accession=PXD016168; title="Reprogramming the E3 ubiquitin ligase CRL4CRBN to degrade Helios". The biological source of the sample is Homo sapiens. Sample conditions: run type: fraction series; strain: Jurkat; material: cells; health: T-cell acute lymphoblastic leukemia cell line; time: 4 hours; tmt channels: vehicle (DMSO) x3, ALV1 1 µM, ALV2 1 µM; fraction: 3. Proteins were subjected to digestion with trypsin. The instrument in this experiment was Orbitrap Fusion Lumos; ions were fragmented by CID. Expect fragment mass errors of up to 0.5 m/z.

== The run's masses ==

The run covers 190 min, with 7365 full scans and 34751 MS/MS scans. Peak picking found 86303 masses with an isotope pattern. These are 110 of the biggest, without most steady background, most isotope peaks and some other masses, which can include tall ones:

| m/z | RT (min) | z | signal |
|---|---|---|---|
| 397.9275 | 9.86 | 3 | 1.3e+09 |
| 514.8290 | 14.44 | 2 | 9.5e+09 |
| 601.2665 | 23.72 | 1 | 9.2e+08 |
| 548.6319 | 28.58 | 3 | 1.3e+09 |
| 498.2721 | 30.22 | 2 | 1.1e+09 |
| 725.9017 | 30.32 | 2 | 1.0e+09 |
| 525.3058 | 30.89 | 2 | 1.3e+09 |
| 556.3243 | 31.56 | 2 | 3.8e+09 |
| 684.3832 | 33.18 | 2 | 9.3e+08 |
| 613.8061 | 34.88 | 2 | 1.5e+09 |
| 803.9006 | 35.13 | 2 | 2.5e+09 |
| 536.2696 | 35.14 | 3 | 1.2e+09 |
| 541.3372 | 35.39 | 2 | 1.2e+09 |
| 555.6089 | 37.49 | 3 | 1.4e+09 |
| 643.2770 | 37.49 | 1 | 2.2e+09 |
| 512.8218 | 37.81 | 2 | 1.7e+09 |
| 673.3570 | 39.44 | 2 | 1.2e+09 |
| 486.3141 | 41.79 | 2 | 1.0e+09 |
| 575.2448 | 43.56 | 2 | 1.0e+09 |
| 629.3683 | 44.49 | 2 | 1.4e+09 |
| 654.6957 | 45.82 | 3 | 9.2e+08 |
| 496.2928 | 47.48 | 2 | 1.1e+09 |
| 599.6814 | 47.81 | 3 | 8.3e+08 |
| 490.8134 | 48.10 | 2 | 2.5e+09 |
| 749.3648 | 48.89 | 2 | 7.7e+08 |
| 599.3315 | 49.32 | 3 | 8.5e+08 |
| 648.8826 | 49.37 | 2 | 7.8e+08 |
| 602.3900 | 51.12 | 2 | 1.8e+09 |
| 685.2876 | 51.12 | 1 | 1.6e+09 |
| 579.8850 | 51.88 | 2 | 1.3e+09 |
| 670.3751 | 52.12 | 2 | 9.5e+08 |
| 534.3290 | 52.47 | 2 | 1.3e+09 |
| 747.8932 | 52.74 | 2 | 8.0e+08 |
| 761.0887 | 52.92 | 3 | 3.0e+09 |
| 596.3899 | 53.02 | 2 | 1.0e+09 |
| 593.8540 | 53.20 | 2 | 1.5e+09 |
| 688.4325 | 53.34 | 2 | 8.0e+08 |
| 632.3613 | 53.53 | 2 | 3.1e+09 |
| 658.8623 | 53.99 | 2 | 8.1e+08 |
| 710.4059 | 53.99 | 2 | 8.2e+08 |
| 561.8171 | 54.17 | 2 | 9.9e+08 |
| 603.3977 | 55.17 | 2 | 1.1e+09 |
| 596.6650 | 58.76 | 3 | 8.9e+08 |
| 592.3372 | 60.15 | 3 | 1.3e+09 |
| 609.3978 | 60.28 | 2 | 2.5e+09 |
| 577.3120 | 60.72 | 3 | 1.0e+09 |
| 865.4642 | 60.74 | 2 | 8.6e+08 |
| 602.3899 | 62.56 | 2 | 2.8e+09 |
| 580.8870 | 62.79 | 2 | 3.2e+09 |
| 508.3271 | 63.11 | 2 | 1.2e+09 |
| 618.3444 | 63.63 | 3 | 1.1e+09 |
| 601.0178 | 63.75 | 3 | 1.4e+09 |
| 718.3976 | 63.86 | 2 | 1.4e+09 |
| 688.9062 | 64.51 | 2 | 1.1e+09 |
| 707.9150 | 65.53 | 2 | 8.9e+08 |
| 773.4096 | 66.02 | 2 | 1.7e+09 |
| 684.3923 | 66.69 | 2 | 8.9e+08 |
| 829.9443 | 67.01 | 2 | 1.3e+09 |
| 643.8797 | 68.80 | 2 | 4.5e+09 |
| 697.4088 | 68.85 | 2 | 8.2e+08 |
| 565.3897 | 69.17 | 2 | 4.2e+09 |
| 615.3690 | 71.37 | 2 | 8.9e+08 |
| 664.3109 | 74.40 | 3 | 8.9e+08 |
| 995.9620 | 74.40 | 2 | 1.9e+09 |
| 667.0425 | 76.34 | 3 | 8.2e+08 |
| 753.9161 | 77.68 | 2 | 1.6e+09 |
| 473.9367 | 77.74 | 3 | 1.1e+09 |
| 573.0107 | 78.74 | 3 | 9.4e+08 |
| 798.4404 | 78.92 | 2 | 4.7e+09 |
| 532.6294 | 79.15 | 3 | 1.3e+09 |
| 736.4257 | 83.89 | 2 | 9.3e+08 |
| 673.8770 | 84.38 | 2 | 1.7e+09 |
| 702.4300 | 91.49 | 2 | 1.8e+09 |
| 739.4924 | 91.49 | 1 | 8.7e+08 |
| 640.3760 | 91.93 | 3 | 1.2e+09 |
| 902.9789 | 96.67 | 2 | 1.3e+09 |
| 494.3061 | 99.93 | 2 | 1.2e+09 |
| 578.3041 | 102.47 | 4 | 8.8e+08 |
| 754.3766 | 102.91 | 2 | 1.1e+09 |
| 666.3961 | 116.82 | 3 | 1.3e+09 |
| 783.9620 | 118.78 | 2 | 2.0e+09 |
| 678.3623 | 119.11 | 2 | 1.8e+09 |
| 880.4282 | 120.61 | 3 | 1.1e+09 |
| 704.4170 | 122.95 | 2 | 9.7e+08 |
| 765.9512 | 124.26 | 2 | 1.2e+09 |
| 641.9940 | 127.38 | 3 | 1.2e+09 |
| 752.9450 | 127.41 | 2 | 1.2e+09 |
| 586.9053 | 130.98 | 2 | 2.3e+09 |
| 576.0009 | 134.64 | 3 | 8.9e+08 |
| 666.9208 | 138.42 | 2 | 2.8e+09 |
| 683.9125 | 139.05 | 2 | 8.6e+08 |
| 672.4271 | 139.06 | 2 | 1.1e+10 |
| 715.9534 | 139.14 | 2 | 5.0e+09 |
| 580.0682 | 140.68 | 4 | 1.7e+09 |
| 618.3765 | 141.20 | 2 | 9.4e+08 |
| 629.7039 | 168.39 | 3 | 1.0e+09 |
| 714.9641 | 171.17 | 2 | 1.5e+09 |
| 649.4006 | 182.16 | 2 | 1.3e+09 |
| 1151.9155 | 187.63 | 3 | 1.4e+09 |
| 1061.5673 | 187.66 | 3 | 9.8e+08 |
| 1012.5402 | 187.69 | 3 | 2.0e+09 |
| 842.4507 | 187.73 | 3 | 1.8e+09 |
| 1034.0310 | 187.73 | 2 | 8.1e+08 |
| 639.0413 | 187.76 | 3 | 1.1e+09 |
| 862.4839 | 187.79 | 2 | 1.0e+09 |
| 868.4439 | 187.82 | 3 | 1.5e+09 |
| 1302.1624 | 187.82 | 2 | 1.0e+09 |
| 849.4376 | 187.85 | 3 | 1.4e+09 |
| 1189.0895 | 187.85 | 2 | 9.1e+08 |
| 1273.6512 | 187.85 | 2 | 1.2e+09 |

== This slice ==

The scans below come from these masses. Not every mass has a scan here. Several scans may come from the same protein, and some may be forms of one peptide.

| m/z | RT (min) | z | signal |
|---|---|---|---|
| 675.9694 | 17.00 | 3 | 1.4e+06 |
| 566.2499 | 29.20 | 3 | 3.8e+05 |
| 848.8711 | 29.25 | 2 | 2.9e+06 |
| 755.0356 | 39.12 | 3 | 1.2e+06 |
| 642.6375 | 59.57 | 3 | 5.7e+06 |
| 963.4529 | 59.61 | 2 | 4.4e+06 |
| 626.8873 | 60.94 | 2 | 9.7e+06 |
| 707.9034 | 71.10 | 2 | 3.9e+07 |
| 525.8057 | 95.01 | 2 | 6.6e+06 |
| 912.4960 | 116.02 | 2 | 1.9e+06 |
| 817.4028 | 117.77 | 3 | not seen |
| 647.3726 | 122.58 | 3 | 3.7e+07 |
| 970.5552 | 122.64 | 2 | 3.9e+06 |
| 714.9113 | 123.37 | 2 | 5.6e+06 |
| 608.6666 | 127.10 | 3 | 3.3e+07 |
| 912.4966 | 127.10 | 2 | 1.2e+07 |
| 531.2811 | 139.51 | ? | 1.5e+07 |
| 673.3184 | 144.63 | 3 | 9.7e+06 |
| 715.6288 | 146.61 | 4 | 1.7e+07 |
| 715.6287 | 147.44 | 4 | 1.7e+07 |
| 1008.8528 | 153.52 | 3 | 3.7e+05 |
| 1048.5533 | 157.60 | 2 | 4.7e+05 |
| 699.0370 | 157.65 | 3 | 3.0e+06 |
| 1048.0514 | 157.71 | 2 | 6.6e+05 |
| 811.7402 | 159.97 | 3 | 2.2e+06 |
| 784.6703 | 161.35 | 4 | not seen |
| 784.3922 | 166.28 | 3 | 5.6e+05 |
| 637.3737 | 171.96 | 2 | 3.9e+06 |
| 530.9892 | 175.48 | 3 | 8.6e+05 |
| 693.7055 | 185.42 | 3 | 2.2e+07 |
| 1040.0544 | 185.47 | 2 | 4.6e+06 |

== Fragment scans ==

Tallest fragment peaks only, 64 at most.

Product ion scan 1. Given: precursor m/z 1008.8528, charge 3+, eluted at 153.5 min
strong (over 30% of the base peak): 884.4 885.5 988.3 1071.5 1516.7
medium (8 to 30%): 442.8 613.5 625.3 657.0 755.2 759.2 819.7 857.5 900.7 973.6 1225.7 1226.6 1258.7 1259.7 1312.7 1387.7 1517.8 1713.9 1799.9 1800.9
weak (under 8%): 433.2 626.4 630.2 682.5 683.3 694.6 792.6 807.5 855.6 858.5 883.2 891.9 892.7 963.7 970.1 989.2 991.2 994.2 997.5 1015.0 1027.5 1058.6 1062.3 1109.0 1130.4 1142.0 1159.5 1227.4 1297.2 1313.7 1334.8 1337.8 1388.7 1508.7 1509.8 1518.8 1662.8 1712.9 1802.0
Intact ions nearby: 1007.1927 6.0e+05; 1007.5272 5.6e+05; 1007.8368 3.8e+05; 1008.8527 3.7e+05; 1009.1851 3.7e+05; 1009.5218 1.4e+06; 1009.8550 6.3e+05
Annotation:
433.2,y(3)
442.8,y(8)^2
613.5,y(11)^2
657.0,y(12)^2
755.2,y(14)^2
807.5,b(13)^2
819.7,y(15)^2
857.5,b(6)
858.5,b(6) iso1
884.4,y(8)
885.5,y(8) iso1
900.7,b(15)^2
997.5,y(9)
1027.5,y(19)^2
1058.6,b(8)
1071.5,b(18)^2
1225.7,y(11)
1226.6,y(11) iso1
1258.7,b(10)
1259.7,b(10) iso1
1312.7,y(12)
1313.7,y(12) iso1
1387.7,b(11)
1388.7,b(11) iso1
1508.7,y(14)
1509.8,y(14) iso1
1516.7,b(12)
1517.8,b(12) iso1
1712.9,b(14)
1799.9,b(15)
1800.9,b(15) iso1
Likeliest peptide: (tmt)-ENLTGINSTVEEPVSPMLPPSAVEER [very likely]

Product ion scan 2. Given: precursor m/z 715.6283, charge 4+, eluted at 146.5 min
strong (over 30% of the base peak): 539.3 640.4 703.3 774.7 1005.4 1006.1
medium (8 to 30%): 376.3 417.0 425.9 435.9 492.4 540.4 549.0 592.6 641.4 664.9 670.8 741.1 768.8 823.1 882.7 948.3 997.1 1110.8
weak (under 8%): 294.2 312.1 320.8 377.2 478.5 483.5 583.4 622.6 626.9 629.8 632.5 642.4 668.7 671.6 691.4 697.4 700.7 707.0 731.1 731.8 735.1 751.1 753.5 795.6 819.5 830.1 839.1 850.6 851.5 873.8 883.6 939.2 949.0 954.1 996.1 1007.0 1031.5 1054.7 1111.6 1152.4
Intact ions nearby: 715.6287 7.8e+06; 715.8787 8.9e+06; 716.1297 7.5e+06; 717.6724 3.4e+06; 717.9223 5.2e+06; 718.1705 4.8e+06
Annotation:
376.3,y(1)
425.9,y(5)^2
435.9,b(6)^2
492.4,b(7)^2
539.3,y(2)
540.4,y(2) iso1
549.0,b(8)^2
592.6,b(9)^2
640.4,y(3)
641.4,y(3) iso1
670.8,b(16)^3
703.3,b(17)^3
741.1,b(18)^3
751.1,b(12)^2
753.5,y(4)
774.7,y(18)^3 or b(19)^3
795.6,y(11)^2
819.5,b(13)^2
839.1,y(12)^2
850.6,y(5)
851.5,y(5) iso1
882.7,y(13)^2
948.3,b(15)^2
1005.4,b(16)^2
1110.8,b(18)^2
Likeliest peptide: (tmt)-GDHLFALLSSETHQEDPITYK(tmt) [near certain]

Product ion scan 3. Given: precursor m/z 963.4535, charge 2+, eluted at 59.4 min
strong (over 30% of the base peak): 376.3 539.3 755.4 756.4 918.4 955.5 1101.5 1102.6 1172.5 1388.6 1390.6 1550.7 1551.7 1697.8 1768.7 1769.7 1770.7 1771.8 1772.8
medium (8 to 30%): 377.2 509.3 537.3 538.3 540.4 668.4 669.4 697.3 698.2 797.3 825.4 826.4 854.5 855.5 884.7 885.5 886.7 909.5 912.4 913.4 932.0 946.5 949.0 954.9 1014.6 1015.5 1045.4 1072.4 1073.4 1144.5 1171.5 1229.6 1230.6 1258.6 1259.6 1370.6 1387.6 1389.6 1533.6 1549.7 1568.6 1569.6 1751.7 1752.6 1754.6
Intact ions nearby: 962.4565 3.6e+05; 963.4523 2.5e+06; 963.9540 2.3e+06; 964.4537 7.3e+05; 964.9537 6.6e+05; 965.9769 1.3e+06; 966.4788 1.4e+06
Annotation:
376.3,y(1)
377.2,b(1)
509.3,a(2)
537.3,b(2)
539.3,y(2)
540.4,y(2) iso1
668.4,y(3)
669.4,a(3)
697.3,b(3)
755.4,y(4)
756.4,y(4) iso1
797.3,a(4)
825.4,b(4)
826.4,b(4) iso1
854.5,y(5)
912.4,b(5)
1014.6,y(6)
1072.4,b(6)
1101.5,y(7)
1171.5,b(7)
1229.6,y(8)
1258.6,b(8)
1370.6,b(9)-17
1387.6,b(9)
1389.6,y(9)
1533.6,b(10)-17
1549.7,y(10)
1550.7,b(10)
1551.7,b(10) iso1
Likeliest peptide: (tmt)-FC(cam)C(cam)QSC(cam)VSEYK(tmt) [near certain]

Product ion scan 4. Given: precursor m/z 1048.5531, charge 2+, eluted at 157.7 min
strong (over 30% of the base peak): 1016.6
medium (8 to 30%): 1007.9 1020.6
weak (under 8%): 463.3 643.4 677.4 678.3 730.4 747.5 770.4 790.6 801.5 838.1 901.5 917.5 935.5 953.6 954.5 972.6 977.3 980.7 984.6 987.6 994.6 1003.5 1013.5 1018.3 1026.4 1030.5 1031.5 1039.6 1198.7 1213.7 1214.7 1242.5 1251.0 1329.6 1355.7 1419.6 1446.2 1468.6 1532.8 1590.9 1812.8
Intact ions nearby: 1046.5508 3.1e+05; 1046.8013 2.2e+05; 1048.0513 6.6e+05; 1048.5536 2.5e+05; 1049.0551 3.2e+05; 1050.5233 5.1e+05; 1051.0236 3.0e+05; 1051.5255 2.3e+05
Annotation:
677.4,y(4)
678.3,y(4) iso1
Likeliest peptide: (tmt)-M(ox)ENFN(deam)NFYILTSK(tmt) [toss-up] / (tmt)-M(ox)ENFNNFYILTSK(tmt) picked at isotope +1 [long shot] / (tmt)-M(ox)EN(deam)FNNFYILTSK(tmt) [long shot] / (tmt)-M(ox)ENFNN(deam)FYILTSK(tmt) [long shot]

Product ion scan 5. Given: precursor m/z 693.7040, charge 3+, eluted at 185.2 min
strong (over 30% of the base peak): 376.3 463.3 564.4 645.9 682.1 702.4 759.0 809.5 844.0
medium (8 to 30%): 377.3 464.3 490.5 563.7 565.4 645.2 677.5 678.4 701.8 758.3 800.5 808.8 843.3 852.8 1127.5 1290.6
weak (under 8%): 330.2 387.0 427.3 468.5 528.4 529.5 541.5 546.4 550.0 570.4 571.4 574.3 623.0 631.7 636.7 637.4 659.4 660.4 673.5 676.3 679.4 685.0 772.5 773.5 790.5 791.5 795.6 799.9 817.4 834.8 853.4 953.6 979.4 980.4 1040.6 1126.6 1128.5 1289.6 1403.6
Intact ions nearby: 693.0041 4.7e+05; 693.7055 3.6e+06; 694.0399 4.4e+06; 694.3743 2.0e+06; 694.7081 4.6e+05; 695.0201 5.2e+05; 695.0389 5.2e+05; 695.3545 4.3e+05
Annotation:
376.3,y(1)
377.3,y(1) iso1
463.3,y(2)
464.3,y(2) iso1
490.5,b(6)^2
546.4,y(3)-18
563.7,b(7)^2
564.4,y(3)
565.4,y(3) iso1
645.2,b(8)^2
659.4,y(4)-18
677.5,y(4)
678.4,y(4) iso1
701.8,b(9)^2
758.3,b(10)^2
772.5,y(5)-18
790.5,y(5)
795.6,y(11)^2
808.8,b(11)^2
843.3,b(12)-18^2
852.8,b(12)^2
953.6,y(6)
979.4,b(6)
980.4,b(6) iso1
1126.6,b(7)
1289.6,b(8)
Likeliest peptide: (tmt)-MENFNNFYILTSK(tmt) [near certain]

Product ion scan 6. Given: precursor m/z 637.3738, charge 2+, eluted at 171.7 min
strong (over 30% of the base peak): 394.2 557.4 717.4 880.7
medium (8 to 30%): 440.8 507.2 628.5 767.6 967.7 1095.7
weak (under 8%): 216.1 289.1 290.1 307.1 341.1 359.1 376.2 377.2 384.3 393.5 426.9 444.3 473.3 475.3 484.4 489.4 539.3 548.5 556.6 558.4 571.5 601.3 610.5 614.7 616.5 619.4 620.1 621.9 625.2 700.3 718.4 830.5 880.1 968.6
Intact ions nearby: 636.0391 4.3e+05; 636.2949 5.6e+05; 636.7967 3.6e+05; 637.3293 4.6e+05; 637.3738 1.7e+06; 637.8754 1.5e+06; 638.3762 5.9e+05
Annotation:
289.1,y(2)-18
290.1,y(2)-17
307.1,y(2)
376.2,y(3)-18
377.2,y(3)-17
394.2,y(3)
444.3,b(2)
507.2,y(4)
539.3,b(3)-18
557.4,b(3)
558.4,b(3) iso1
628.5,p-18^2
717.4,y(6)
718.4,y(6) iso1
767.6,b(5)
830.5,y(7)
880.7,b(6)
967.7,b(7)
968.6,b(7) iso1
1095.7,b(8)
Likeliest peptide: (tmt)-TIIPLISQC(cam) [near certain]

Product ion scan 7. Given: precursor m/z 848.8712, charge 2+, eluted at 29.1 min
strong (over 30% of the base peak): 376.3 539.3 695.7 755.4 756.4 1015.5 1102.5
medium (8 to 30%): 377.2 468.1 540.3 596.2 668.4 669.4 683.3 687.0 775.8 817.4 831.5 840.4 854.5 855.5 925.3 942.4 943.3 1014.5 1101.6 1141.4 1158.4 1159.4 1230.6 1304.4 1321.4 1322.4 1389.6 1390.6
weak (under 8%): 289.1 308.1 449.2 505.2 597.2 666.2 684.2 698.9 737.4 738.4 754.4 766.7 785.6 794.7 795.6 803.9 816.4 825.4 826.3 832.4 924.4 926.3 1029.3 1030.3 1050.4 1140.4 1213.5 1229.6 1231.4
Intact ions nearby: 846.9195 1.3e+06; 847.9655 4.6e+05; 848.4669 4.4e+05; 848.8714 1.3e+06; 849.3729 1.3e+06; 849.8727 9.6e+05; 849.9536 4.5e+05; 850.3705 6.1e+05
Compared with scan 3, the neutral mass is about 229.16 Da lighter. Shared peaks include that scan's y(2), y(3), y(4), y(5), y(6), y(7), y(8) and y(9). Moved by the same mass: scan 3's b(2) to 308.1, b(3) to 468.1, b(4) to 596.2, b(5) to 683.3, b(7) to 942.4.
Annotation:
308.1,b(2)
376.3,y(1)
377.2,y(1) iso1
468.1,b(3)
539.3,y(2)
596.2,b(4)
666.2,b(5)-17
668.4,y(3)
669.4,y(3) iso1
683.3,b(5)
695.7,y(9)^2
737.4,y(4)-18
755.4,y(4)
775.8,y(10)^2
825.4,b(6)-18
826.3,b(6)-17
854.5,y(5)
924.4,b(7)-18
925.3,b(7)-17
926.3,b(7)-17 iso1
942.4,b(7)
1014.5,y(6)
1029.3,b(8)
1101.6,y(7)
1140.4,b(9)-18
1141.4,b(9)-17
1158.4,b(9)
1229.6,y(8)
1304.4,b(10)-17
1321.4,b(10)
1389.6,y(9)
Likeliest peptide: FC(cam)C(cam)QSC(cam)VSEYK(tmt) [near certain]

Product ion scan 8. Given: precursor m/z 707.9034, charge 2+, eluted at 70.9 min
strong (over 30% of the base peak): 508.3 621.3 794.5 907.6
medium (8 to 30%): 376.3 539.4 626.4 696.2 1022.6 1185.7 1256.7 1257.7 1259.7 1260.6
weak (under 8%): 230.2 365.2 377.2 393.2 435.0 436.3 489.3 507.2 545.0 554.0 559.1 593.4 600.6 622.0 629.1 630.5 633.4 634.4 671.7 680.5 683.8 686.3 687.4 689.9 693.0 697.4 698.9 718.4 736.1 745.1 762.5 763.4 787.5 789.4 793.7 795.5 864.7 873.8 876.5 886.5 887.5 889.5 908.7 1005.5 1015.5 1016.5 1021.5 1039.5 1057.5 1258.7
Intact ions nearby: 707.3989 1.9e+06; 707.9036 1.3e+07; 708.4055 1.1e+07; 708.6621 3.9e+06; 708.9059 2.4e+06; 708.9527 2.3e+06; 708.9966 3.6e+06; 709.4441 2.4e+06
Annotation:
365.2,a(1)
376.3,y(1)
377.2,y(1) iso1
393.2,b(1)
508.3,b(2)
539.4,y(2)
593.4,a(3)
621.3,b(3)
626.4,y(3)
697.4,y(4)
698.9,p-18^2
718.4,b(4)
789.4,b(5)
794.5,y(5)
795.5,y(5) iso1
876.5,b(6)
889.5,y(6)-18
907.6,y(6)
908.7,y(6) iso1
1005.5,y(7)-17
1021.5,b(7)-18
1022.6,y(7)
1039.5,b(7)
Likeliest peptide: (tmt)-YDLPASYK(tmt) [near certain]

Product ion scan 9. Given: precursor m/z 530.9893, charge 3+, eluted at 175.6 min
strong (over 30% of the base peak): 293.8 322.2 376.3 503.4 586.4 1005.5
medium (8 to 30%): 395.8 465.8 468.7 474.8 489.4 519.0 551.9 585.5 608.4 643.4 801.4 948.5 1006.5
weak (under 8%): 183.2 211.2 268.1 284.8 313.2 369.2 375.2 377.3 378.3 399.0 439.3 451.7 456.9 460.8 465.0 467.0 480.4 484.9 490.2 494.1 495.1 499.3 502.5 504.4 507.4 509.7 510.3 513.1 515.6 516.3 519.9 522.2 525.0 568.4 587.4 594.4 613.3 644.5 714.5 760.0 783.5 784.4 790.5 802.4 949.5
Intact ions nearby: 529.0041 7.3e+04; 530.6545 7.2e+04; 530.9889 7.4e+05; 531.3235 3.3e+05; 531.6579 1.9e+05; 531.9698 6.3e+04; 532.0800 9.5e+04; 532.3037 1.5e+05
Annotation:
293.8,y(3)^2
322.2,y(4)^2
376.3,y(1)
377.3,y(1) iso1
395.8,y(5)^2
465.8,b(6)-18^2
474.8,b(6)^2
489.4,y(2)
490.2,y(2) iso1
503.4,b(7)^2
585.5,b(3)
586.4,y(3)
587.4,y(3) iso1
643.4,y(4)
644.5,y(4) iso1
714.5,b(4)
783.5,b(5)-18
784.4,b(5)-18 iso1
790.5,y(5)
801.4,b(5)
802.4,b(5) iso1
948.5,b(6)
949.5,b(6) iso1
1005.5,b(7)
Likeliest peptide: (tmt)-ELLT(fo)SFGPLK(tmt) [likely]

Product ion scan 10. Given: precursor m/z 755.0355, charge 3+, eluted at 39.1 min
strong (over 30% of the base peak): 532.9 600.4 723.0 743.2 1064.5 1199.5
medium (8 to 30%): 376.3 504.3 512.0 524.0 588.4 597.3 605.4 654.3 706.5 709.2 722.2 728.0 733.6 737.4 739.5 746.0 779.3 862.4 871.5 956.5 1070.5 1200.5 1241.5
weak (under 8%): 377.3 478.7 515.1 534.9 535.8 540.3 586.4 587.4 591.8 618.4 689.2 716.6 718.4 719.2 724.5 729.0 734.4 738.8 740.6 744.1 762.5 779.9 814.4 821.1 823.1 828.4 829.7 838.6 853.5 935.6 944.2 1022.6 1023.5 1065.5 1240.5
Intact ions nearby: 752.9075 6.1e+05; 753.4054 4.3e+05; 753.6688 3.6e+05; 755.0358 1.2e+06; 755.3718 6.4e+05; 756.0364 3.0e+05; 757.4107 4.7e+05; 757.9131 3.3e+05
Annotation:
376.3,y(1)
504.3,y(2)
524.0,y(7)-18^2
532.9,y(7)^2
540.3,b(2)
588.4,y(8)-18^2 or y(3)-17
597.3,y(8)^2
600.4,b(7)^2
605.4,y(3)
654.3,y(9)^2
706.5,y(4)
718.4,y(10)^2
779.3,b(10)^2
828.4,b(4)
853.5,y(5)
862.4,y(12)^2
871.5,b(12)-18^2
956.5,b(5)
1064.5,y(7)
1065.5,y(7) iso1
1070.5,b(6)
1199.5,b(7)
1200.5,b(7) iso1
Likeliest peptide: (tmt)-FYC(cam)QQNEPNM(ox)TTQK(tmt) [near certain]

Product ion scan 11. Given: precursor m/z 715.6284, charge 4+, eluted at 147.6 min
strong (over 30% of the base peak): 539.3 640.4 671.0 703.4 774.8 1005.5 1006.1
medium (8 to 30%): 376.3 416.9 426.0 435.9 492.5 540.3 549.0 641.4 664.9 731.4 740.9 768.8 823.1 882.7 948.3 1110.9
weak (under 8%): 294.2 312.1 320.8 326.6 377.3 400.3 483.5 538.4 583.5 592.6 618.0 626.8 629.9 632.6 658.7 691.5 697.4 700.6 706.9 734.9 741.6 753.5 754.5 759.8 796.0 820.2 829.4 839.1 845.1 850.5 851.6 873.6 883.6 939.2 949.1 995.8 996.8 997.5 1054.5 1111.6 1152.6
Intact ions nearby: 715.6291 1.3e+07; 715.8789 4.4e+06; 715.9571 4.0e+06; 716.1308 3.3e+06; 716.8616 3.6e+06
Same precursor as scan 2. Recurring here: scan 2's b(18)^3, y(1), y(3), y(4), y(5), y(5)^2, y(12)^2 and y(13)^2.
Annotation:
320.8,y(3)^2
376.3,y(1)
400.3,b(5)^2
426.0,y(5)^2
435.9,b(6)^2
492.5,b(7)^2
539.3,y(2) or b(3)
549.0,b(8)^2
640.4,y(3)
641.4,y(3) iso1
671.0,b(16)^3
700.6,b(11)^2
703.4,b(17)^3
740.9,b(18)^3
753.5,y(4)
774.8,y(18)^3 or b(19)^3
839.1,y(12)^2
850.5,y(5)
851.6,y(5) iso1
882.7,y(13)^2
948.3,b(15)^2
1005.5,b(16)^2
1110.9,b(18)^2
Likeliest peptide: (tmt)-GDHLFALLSSETHQEDPITYK(tmt) [near certain]

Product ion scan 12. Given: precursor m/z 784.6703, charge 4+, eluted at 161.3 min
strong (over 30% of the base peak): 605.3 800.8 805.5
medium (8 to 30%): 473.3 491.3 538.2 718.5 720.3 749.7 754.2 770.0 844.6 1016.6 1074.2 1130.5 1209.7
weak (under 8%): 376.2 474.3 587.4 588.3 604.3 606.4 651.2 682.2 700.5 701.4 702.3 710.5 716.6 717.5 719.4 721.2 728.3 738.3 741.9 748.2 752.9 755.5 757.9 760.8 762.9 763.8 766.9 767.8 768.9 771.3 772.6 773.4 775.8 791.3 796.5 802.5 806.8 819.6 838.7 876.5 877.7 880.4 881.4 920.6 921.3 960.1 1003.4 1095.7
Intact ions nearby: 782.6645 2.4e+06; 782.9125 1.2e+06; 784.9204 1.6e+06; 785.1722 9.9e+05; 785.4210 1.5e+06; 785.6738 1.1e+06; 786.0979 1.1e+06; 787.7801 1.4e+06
Annotation:
376.2,y(1)
491.3,y(2)
588.3,y(3)-17
605.3,y(3)
606.4,y(3) iso1
701.4,y(4)-17
702.3,y(4)-17 iso1
718.5,y(4)
770.0,b(13)^2
805.5,b(14)^2
876.5,y(6)
960.1,b(17)^2
1016.6,b(18)^2
1074.2,b(19)^2
1130.5,b(20)^2
1209.7,b(22)^2
Likeliest peptide: (tmt)-GDLQSTLLEGHGTAPPDLDLSAINDK(tmt) [near certain]

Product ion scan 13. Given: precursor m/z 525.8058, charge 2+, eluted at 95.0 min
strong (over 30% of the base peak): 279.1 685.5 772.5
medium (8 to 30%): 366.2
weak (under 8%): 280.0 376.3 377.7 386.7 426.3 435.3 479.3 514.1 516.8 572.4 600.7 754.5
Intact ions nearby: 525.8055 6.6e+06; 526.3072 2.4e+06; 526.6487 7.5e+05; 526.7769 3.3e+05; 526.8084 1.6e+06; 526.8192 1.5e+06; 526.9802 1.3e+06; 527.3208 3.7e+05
Annotation:
279.1,y(2)
366.2,y(3)
479.3,y(4)
516.8,p-18^2
572.4,b(4)
685.5,b(5)
754.5,b(6)-18
772.5,b(6)
Likeliest peptide: (tmt)-SVGVISPY [very likely]

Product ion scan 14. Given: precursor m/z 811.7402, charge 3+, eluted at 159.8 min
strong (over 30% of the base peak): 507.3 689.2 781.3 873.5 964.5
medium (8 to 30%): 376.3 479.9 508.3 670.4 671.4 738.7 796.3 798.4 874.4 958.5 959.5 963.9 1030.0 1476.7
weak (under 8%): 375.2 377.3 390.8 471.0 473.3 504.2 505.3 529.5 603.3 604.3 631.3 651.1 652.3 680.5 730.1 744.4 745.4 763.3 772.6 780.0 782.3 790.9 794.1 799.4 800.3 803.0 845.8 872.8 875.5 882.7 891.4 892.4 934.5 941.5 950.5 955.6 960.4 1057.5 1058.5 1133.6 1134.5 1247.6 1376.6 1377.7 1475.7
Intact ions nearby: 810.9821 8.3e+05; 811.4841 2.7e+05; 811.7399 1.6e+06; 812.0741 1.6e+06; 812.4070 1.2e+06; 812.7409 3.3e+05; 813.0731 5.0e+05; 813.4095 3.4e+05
Annotation:
376.3,y(1)
377.3,y(1) iso1
479.9,y(5)^2
507.3,y(2)
508.3,y(2) iso1
529.5,y(6)^2
603.3,a(3)
631.3,b(3)
651.1,y(8)^2
670.4,y(3)
671.4,y(3) iso1
689.2,b(9)^2
738.7,b(10)^2
744.4,b(4)
745.4,b(4) iso1
781.3,y(10)^2
798.4,y(4)
799.4,y(4) iso1
873.5,b(5)
874.4,b(5) iso1
941.5,y(5)-17
958.5,y(5)
959.5,y(5) iso1
963.9,b(13)^2
1057.5,y(6)
1133.6,b(7)
1247.6,b(8)
1376.6,b(9)
1377.7,b(9) iso1
1475.7,b(10)
Likeliest peptide: (tmt)-C(cam)LQLEPYNEVC(cam)QYMK(tmt) [near certain]

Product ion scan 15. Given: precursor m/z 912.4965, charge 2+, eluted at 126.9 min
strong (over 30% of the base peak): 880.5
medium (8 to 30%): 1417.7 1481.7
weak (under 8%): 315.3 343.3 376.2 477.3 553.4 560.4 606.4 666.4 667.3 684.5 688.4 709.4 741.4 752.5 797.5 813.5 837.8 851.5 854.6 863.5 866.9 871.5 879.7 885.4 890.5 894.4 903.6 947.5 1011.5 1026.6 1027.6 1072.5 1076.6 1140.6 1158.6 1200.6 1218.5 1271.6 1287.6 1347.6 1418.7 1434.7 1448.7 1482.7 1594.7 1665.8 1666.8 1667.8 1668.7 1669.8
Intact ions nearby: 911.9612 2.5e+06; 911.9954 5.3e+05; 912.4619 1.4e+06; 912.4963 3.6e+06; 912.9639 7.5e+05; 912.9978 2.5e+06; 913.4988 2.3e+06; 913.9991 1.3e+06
Annotation:
343.3,b(1)
376.2,y(1)
477.3,y(2)
666.4,b(4)-18
667.3,b(4)-18 iso1
741.4,y(10)^2
813.5,b(5)
903.6,p-18^2
1072.5,b(7)
1140.6,y(7)
1200.6,b(8)
1347.6,b(9)
1481.7,y(10)
1482.7,y(10) iso1
Likeliest peptide: (tmt)-LPLMEC(cam)VQM(ox)TK(tmt) [near certain]

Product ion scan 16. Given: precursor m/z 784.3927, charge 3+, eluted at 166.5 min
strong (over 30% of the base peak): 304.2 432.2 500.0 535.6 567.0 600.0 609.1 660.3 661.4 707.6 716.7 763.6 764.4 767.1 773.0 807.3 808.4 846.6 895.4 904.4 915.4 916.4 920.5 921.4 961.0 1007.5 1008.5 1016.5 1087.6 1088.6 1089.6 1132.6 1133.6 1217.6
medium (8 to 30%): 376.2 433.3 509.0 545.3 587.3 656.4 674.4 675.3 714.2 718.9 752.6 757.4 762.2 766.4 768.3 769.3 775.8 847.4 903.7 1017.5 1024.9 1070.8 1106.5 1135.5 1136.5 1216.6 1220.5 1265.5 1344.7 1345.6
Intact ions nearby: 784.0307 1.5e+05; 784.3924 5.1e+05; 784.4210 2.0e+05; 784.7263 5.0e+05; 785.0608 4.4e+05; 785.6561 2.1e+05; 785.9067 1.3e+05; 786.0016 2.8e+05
Annotation:
304.2,y(2)
432.2,y(3)
433.3,y(3) iso1
509.0,b(7)^2
545.3,y(4)
587.3,b(3)
600.0,b(9)-18^2
609.1,b(9)^2
656.4,b(4)-18
660.3,y(5)
661.4,y(5) iso1
674.4,b(4)
716.7,b(11)^2
718.9,y(12)^2
773.0,b(12)^2
807.3,y(6)
846.6,b(13)^2
904.4,b(14)^2
915.4,b(6)
916.4,b(6) iso1
920.5,y(7)
921.4,y(7) iso1
1007.5,y(8)
1008.5,y(8) iso1
1016.5,b(7)
1017.5,b(7) iso1
1024.9,b(16)^2
1087.6,b(8)
1135.5,y(9)
1216.6,b(9)
1344.7,b(10)
1345.6,b(10) iso1
Likeliest peptide: (tmt)-DLESLQTAEQSLM(ox)DLQER [near certain]

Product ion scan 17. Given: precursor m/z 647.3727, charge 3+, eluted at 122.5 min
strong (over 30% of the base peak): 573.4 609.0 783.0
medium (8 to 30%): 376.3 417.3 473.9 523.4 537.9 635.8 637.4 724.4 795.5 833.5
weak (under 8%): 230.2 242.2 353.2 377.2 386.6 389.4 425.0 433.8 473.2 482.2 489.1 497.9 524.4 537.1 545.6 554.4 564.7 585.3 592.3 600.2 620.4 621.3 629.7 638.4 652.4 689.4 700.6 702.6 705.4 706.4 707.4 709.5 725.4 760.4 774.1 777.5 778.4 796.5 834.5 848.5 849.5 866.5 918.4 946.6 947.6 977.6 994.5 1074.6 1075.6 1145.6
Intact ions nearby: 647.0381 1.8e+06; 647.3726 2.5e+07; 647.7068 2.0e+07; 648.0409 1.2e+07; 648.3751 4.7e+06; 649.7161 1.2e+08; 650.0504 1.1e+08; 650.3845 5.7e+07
Annotation:
376.3,y(1)
377.2,y(1) iso1
417.3,b(5)^2
433.8,y(6)^2
473.9,b(6)^2
497.9,y(7)^2
523.4,y(2)
524.4,y(2) iso1
537.9,b(7)^2
554.4,y(8)^2
573.4,b(8)^2
592.3,b(3)
609.0,b(9)^2
620.4,y(3)-17
621.3,y(3)-17 iso1
637.4,y(3)
638.4,y(3) iso1
700.6,b(11)-18^2
705.4,b(4)
707.4,y(4)-17
709.5,b(11)^2
724.4,y(4)
725.4,y(4) iso1
777.5,y(5)-18
778.4,y(5)-17
783.0,b(12)^2
795.5,y(5)
796.5,y(5) iso1
833.5,b(5)
834.5,b(5) iso1
848.5,y(6)-18
849.5,y(6)-17
866.5,y(6)
946.6,b(6)
947.6,b(6) iso1
994.5,y(7)
1074.6,b(7)
1075.6,b(7) iso1
1145.6,b(8)
Likeliest peptide: (tmt)-AYQLQLQAASNFK(tmt) [near certain]

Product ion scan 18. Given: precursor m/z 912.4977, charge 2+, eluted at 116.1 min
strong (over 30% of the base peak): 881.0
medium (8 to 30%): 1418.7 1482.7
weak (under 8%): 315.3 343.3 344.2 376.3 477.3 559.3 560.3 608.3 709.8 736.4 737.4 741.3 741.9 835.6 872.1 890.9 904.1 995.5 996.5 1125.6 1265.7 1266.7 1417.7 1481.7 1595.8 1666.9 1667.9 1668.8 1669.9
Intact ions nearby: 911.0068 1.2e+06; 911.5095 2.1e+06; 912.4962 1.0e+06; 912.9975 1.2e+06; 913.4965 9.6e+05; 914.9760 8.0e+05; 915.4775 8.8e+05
Same precursor as scan 15, but 11 min earlier. A modification may sit on another residue here, which would move the fragments between the two sites. The peaks in common include that scan's b(1), y(1), y(2) and y(10).
Annotation:
315.3,a(1)
343.3,b(1)
376.3,y(1)
477.3,y(2)
608.3,y(3)
736.4,y(4)
1481.7,y(10)
Likeliest peptide: (tmt)-LPLM(ox)EC(cam)VQMTK(tmt) [very likely]

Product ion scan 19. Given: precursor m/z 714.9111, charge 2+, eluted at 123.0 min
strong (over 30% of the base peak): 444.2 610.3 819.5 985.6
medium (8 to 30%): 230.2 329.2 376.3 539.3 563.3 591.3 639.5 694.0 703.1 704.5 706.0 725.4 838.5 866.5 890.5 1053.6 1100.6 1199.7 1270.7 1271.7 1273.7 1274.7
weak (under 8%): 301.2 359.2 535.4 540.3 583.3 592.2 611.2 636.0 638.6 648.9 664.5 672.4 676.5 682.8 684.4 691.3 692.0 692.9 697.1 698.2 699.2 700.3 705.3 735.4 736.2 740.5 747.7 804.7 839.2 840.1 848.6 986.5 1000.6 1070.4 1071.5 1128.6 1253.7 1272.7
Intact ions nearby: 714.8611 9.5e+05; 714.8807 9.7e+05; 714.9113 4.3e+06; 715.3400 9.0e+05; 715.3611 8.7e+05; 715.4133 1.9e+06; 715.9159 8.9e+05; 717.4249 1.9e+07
Annotation:
301.2,a(1)
329.2,b(1)
359.2,y(1)-17
376.3,y(1)
444.2,b(2)
539.3,y(2)
540.3,y(2) iso1
563.3,a(3)
591.3,b(3)
592.2,b(3) iso1
610.3,y(3)
611.2,y(3) iso1
676.5,a(4)
704.5,b(4)
705.3,b(4) iso1
706.0,p-18^2
725.4,y(4)
819.5,b(5)
838.5,y(5)
890.5,b(6)
985.6,y(6)
986.5,y(6) iso1
1053.6,b(7)
1100.6,y(7)
Likeliest peptide: (tmt)-VDFIDAYK(tmt) [near certain]

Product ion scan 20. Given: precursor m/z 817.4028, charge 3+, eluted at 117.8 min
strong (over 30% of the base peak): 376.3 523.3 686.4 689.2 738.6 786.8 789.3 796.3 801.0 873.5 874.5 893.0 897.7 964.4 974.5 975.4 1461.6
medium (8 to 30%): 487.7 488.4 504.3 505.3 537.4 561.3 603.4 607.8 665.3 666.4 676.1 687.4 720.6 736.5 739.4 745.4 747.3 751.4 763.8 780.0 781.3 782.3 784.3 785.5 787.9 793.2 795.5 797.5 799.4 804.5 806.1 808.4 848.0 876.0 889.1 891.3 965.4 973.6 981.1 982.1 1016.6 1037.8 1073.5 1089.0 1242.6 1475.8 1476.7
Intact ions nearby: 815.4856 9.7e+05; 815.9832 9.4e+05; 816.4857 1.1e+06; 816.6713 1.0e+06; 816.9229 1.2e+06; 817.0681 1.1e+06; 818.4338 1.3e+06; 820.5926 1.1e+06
Annotation:
376.3,y(1)
523.3,y(2)
537.4,y(6)^2
603.4,a(3)
686.4,y(3)
687.4,y(3) iso1
689.2,b(9)^2
789.3,y(10)^2
873.5,b(5)
874.5,b(5) iso1
964.4,b(13)^2
974.5,y(5)
1073.5,y(6)
Likeliest peptide: (tmt)-C(cam)LQLEPYN(deam)EVC(cam)QYM(ox)K(tmt) [toss-up] / (tmt)-C(cam)LQ(deam)LEPYNEVC(cam)QYM(ox)K(tmt) [long shot] / (tmt)-C(cam)LQLEPYNEVC(cam)QYM(ox)K(tmt) picked at isotope +1 [long shot]

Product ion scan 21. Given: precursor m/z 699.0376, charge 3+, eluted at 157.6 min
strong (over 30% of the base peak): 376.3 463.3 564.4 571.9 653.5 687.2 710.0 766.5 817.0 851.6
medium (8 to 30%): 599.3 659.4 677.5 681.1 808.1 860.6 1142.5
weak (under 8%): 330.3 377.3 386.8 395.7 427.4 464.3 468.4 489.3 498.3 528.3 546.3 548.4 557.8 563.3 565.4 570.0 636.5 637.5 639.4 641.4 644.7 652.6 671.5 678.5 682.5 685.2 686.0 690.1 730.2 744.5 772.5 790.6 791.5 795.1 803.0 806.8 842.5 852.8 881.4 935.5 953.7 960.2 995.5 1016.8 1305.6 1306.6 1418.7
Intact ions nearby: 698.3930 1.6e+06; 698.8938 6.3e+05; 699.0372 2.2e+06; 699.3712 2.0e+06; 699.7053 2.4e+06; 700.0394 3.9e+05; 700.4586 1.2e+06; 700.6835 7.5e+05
Against scan 5, the neutral mass is about 16.00 Da heavier. Recurring here: that scan's y(1), y(2), y(3), y(4), y(5) and y(6). Shifted by that mass, divided by the ion's charge: scan 5's b(6) to 995.5, b(6)^2 to 498.3, b(7) to 1142.5, b(7)^2 to 571.9, b(8) to 1305.6.
Annotation:
376.3,y(1)
463.3,y(2)
464.3,y(2) iso1
498.3,b(6)^2
546.3,y(3)-18
564.4,y(3)
565.4,y(3) iso1
571.9,b(7)^2
599.3,y(8)-17^2 or y(8)-18^2
653.5,b(8)^2
659.4,y(4)-18
677.5,y(4)
678.5,y(4) iso1
710.0,b(9)^2
766.5,b(10)^2
772.5,y(5)-18
790.6,y(5)
791.5,y(5) iso1
808.1,b(11)-18^2
817.0,b(11)^2
851.6,b(12)-18^2
860.6,b(12)^2
881.4,b(5)
953.7,y(6)
995.5,b(6)
1142.5,b(7)
1305.6,b(8)
1306.6,b(8) iso1
1418.7,b(9)
Likeliest peptide: (tmt)-M(ox)ENFNNFYILTSK(tmt) [near certain]

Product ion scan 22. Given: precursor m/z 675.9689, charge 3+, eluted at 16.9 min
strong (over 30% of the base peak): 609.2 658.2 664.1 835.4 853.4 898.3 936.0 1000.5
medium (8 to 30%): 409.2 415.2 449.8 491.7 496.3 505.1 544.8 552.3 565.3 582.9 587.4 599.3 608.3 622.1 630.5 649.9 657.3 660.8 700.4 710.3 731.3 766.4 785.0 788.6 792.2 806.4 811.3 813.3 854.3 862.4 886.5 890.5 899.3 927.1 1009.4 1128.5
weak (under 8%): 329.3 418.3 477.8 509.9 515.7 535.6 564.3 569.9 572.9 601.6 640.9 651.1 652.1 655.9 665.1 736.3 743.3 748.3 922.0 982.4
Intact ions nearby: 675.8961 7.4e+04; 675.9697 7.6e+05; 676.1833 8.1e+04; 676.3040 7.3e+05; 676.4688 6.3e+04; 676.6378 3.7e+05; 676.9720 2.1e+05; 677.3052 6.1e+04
Annotation:
415.2,y(3)
449.8,y(8)^2
491.7,b(8)-18^2
552.3,y(4)
565.3,b(3)
587.4,y(10)^2
599.3,b(10)-18^2
608.3,b(10)^2
609.2,y(5)
649.9,b(11)-18^2
700.4,b(12)-18^2
710.3,y(6)
731.3,y(14)^2
748.3,b(6)-18
766.4,b(6)
806.4,b(14)^2
811.3,y(7)
835.4,b(7)-18
853.4,b(7)
854.3,b(7) iso1
886.5,b(15)^2
898.3,y(8)
899.3,y(8) iso1
927.1,b(16)-18^2
936.0,b(16)^2
982.4,b(8)-18
1000.5,b(8)
1009.4,y(9)-17
1128.5,b(9)
Likeliest peptide: (tmt)-YGDGGSSFQSTTGHC(cam)VH [near certain]

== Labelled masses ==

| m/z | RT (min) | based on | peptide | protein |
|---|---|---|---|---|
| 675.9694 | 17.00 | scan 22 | (tmt)-YGDGGSSFQSTTGHC(cam)VH | HNRNPH2 |
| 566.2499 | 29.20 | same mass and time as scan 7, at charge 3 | FC(cam)C(cam)QSC(cam)VSEYK(tmt) | ZMYM2 |
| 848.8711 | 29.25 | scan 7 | FC(cam)C(cam)QSC(cam)VSEYK(tmt) | ZMYM2 |
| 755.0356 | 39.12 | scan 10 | (tmt)-FYC(cam)QQNEPNM(ox)TTQK(tmt) | ZMYM2 |
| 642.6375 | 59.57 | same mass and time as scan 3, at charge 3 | (tmt)-FC(cam)C(cam)QSC(cam)VSEYK(tmt) | ZMYM2 |
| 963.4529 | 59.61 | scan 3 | (tmt)-FC(cam)C(cam)QSC(cam)VSEYK(tmt) | ZMYM2 |
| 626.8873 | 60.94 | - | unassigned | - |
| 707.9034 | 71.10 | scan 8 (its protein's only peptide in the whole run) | (tmt)-YDLPASYK(tmt) | METTL5 (rests on one peptide) |
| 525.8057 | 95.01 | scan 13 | (tmt)-SVGVISPY | MOV10 |
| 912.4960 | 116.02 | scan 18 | (tmt)-LPLM(ox)EC(cam)VQMTK(tmt) | PFKL |
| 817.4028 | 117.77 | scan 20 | (tmt)-C(cam)LQLEPYN(deam)EVC(cam)QYM(ox)K(tmt) (uncertain) | TTC13 |
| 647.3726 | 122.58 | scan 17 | (tmt)-AYQLQLQAASNFK(tmt) | CSNK2B |
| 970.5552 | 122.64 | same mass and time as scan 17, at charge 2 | (tmt)-AYQLQLQAASNFK(tmt) | CSNK2B |
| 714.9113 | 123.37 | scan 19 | (tmt)-VDFIDAYK(tmt) | TTC13 |
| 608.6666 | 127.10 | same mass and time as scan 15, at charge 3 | (tmt)-LPLMEC(cam)VQM(ox)TK(tmt) | PFKL |
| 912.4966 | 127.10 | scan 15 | (tmt)-LPLMEC(cam)VQM(ox)TK(tmt) | PFKL |
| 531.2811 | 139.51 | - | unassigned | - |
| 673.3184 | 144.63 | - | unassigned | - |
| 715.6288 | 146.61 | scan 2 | (tmt)-GDHLFALLSSETHQEDPITYK(tmt) | MOV10 |
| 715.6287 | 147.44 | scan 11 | (tmt)-GDHLFALLSSETHQEDPITYK(tmt) | MOV10 |
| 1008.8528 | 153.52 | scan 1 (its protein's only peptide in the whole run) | (tmt)-ENLTGINSTVEEPVSPMLPPSAVEER | REST (rests on one peptide) |
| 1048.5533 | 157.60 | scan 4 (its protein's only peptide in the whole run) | (tmt)-M(ox)ENFN(deam)NFYILTSK(tmt) (uncertain) | STK17B (rests on one peptide) |
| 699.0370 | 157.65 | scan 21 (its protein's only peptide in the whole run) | (tmt)-M(ox)ENFNNFYILTSK(tmt) | STK17B (rests on one peptide) |
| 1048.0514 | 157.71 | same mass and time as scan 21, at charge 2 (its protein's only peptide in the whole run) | (tmt)-M(ox)ENFNNFYILTSK(tmt) | STK17B (rests on one peptide) |
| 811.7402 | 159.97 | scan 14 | (tmt)-C(cam)LQLEPYNEVC(cam)QYMK(tmt) | TTC13 |
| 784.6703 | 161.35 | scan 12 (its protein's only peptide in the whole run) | (tmt)-GDLQSTLLEGHGTAPPDLDLSAINDK(tmt) | HAUS8 (rests on one peptide) |
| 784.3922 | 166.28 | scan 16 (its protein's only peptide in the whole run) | (tmt)-DLESLQTAEQSLM(ox)DLQER | STIM2 (rests on one peptide) |
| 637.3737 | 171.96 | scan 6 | (tmt)-TIIPLISQC(cam) | MDH2 |
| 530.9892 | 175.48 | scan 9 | (tmt)-ELLT(fo)SFGPLK(tmt) (uncertain) | U2AF2, if the peptide is right |
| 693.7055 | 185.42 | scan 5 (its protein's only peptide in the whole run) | (tmt)-MENFNNFYILTSK(tmt) | STK17B (rests on one peptide) |
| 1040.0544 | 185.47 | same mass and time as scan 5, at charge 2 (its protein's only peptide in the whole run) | (tmt)-MENFNNFYILTSK(tmt) | STK17B (rests on one peptide) |

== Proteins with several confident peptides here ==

- Scans 2, 11 and 13: 2 peptides of Helicase MOV-10 (MOV10, Q9HCE1). These scans cover residues 394-414 and 826-833 of its 1003 residues.
- Scans 3, 7 and 10: 2 peptides of Zinc finger MYM-type protein 2 (ZMYM2, Q9UBW7). These scans cover residues 493-503 and 799-812 of its 1377 residues.
- Scans 14, 19 and 20: 2 peptides of Tetratricopeptide repeat protein 13 (TTC13, Q8NBP0). These scans cover residues 314-321 and 377-391 of its 860 residues.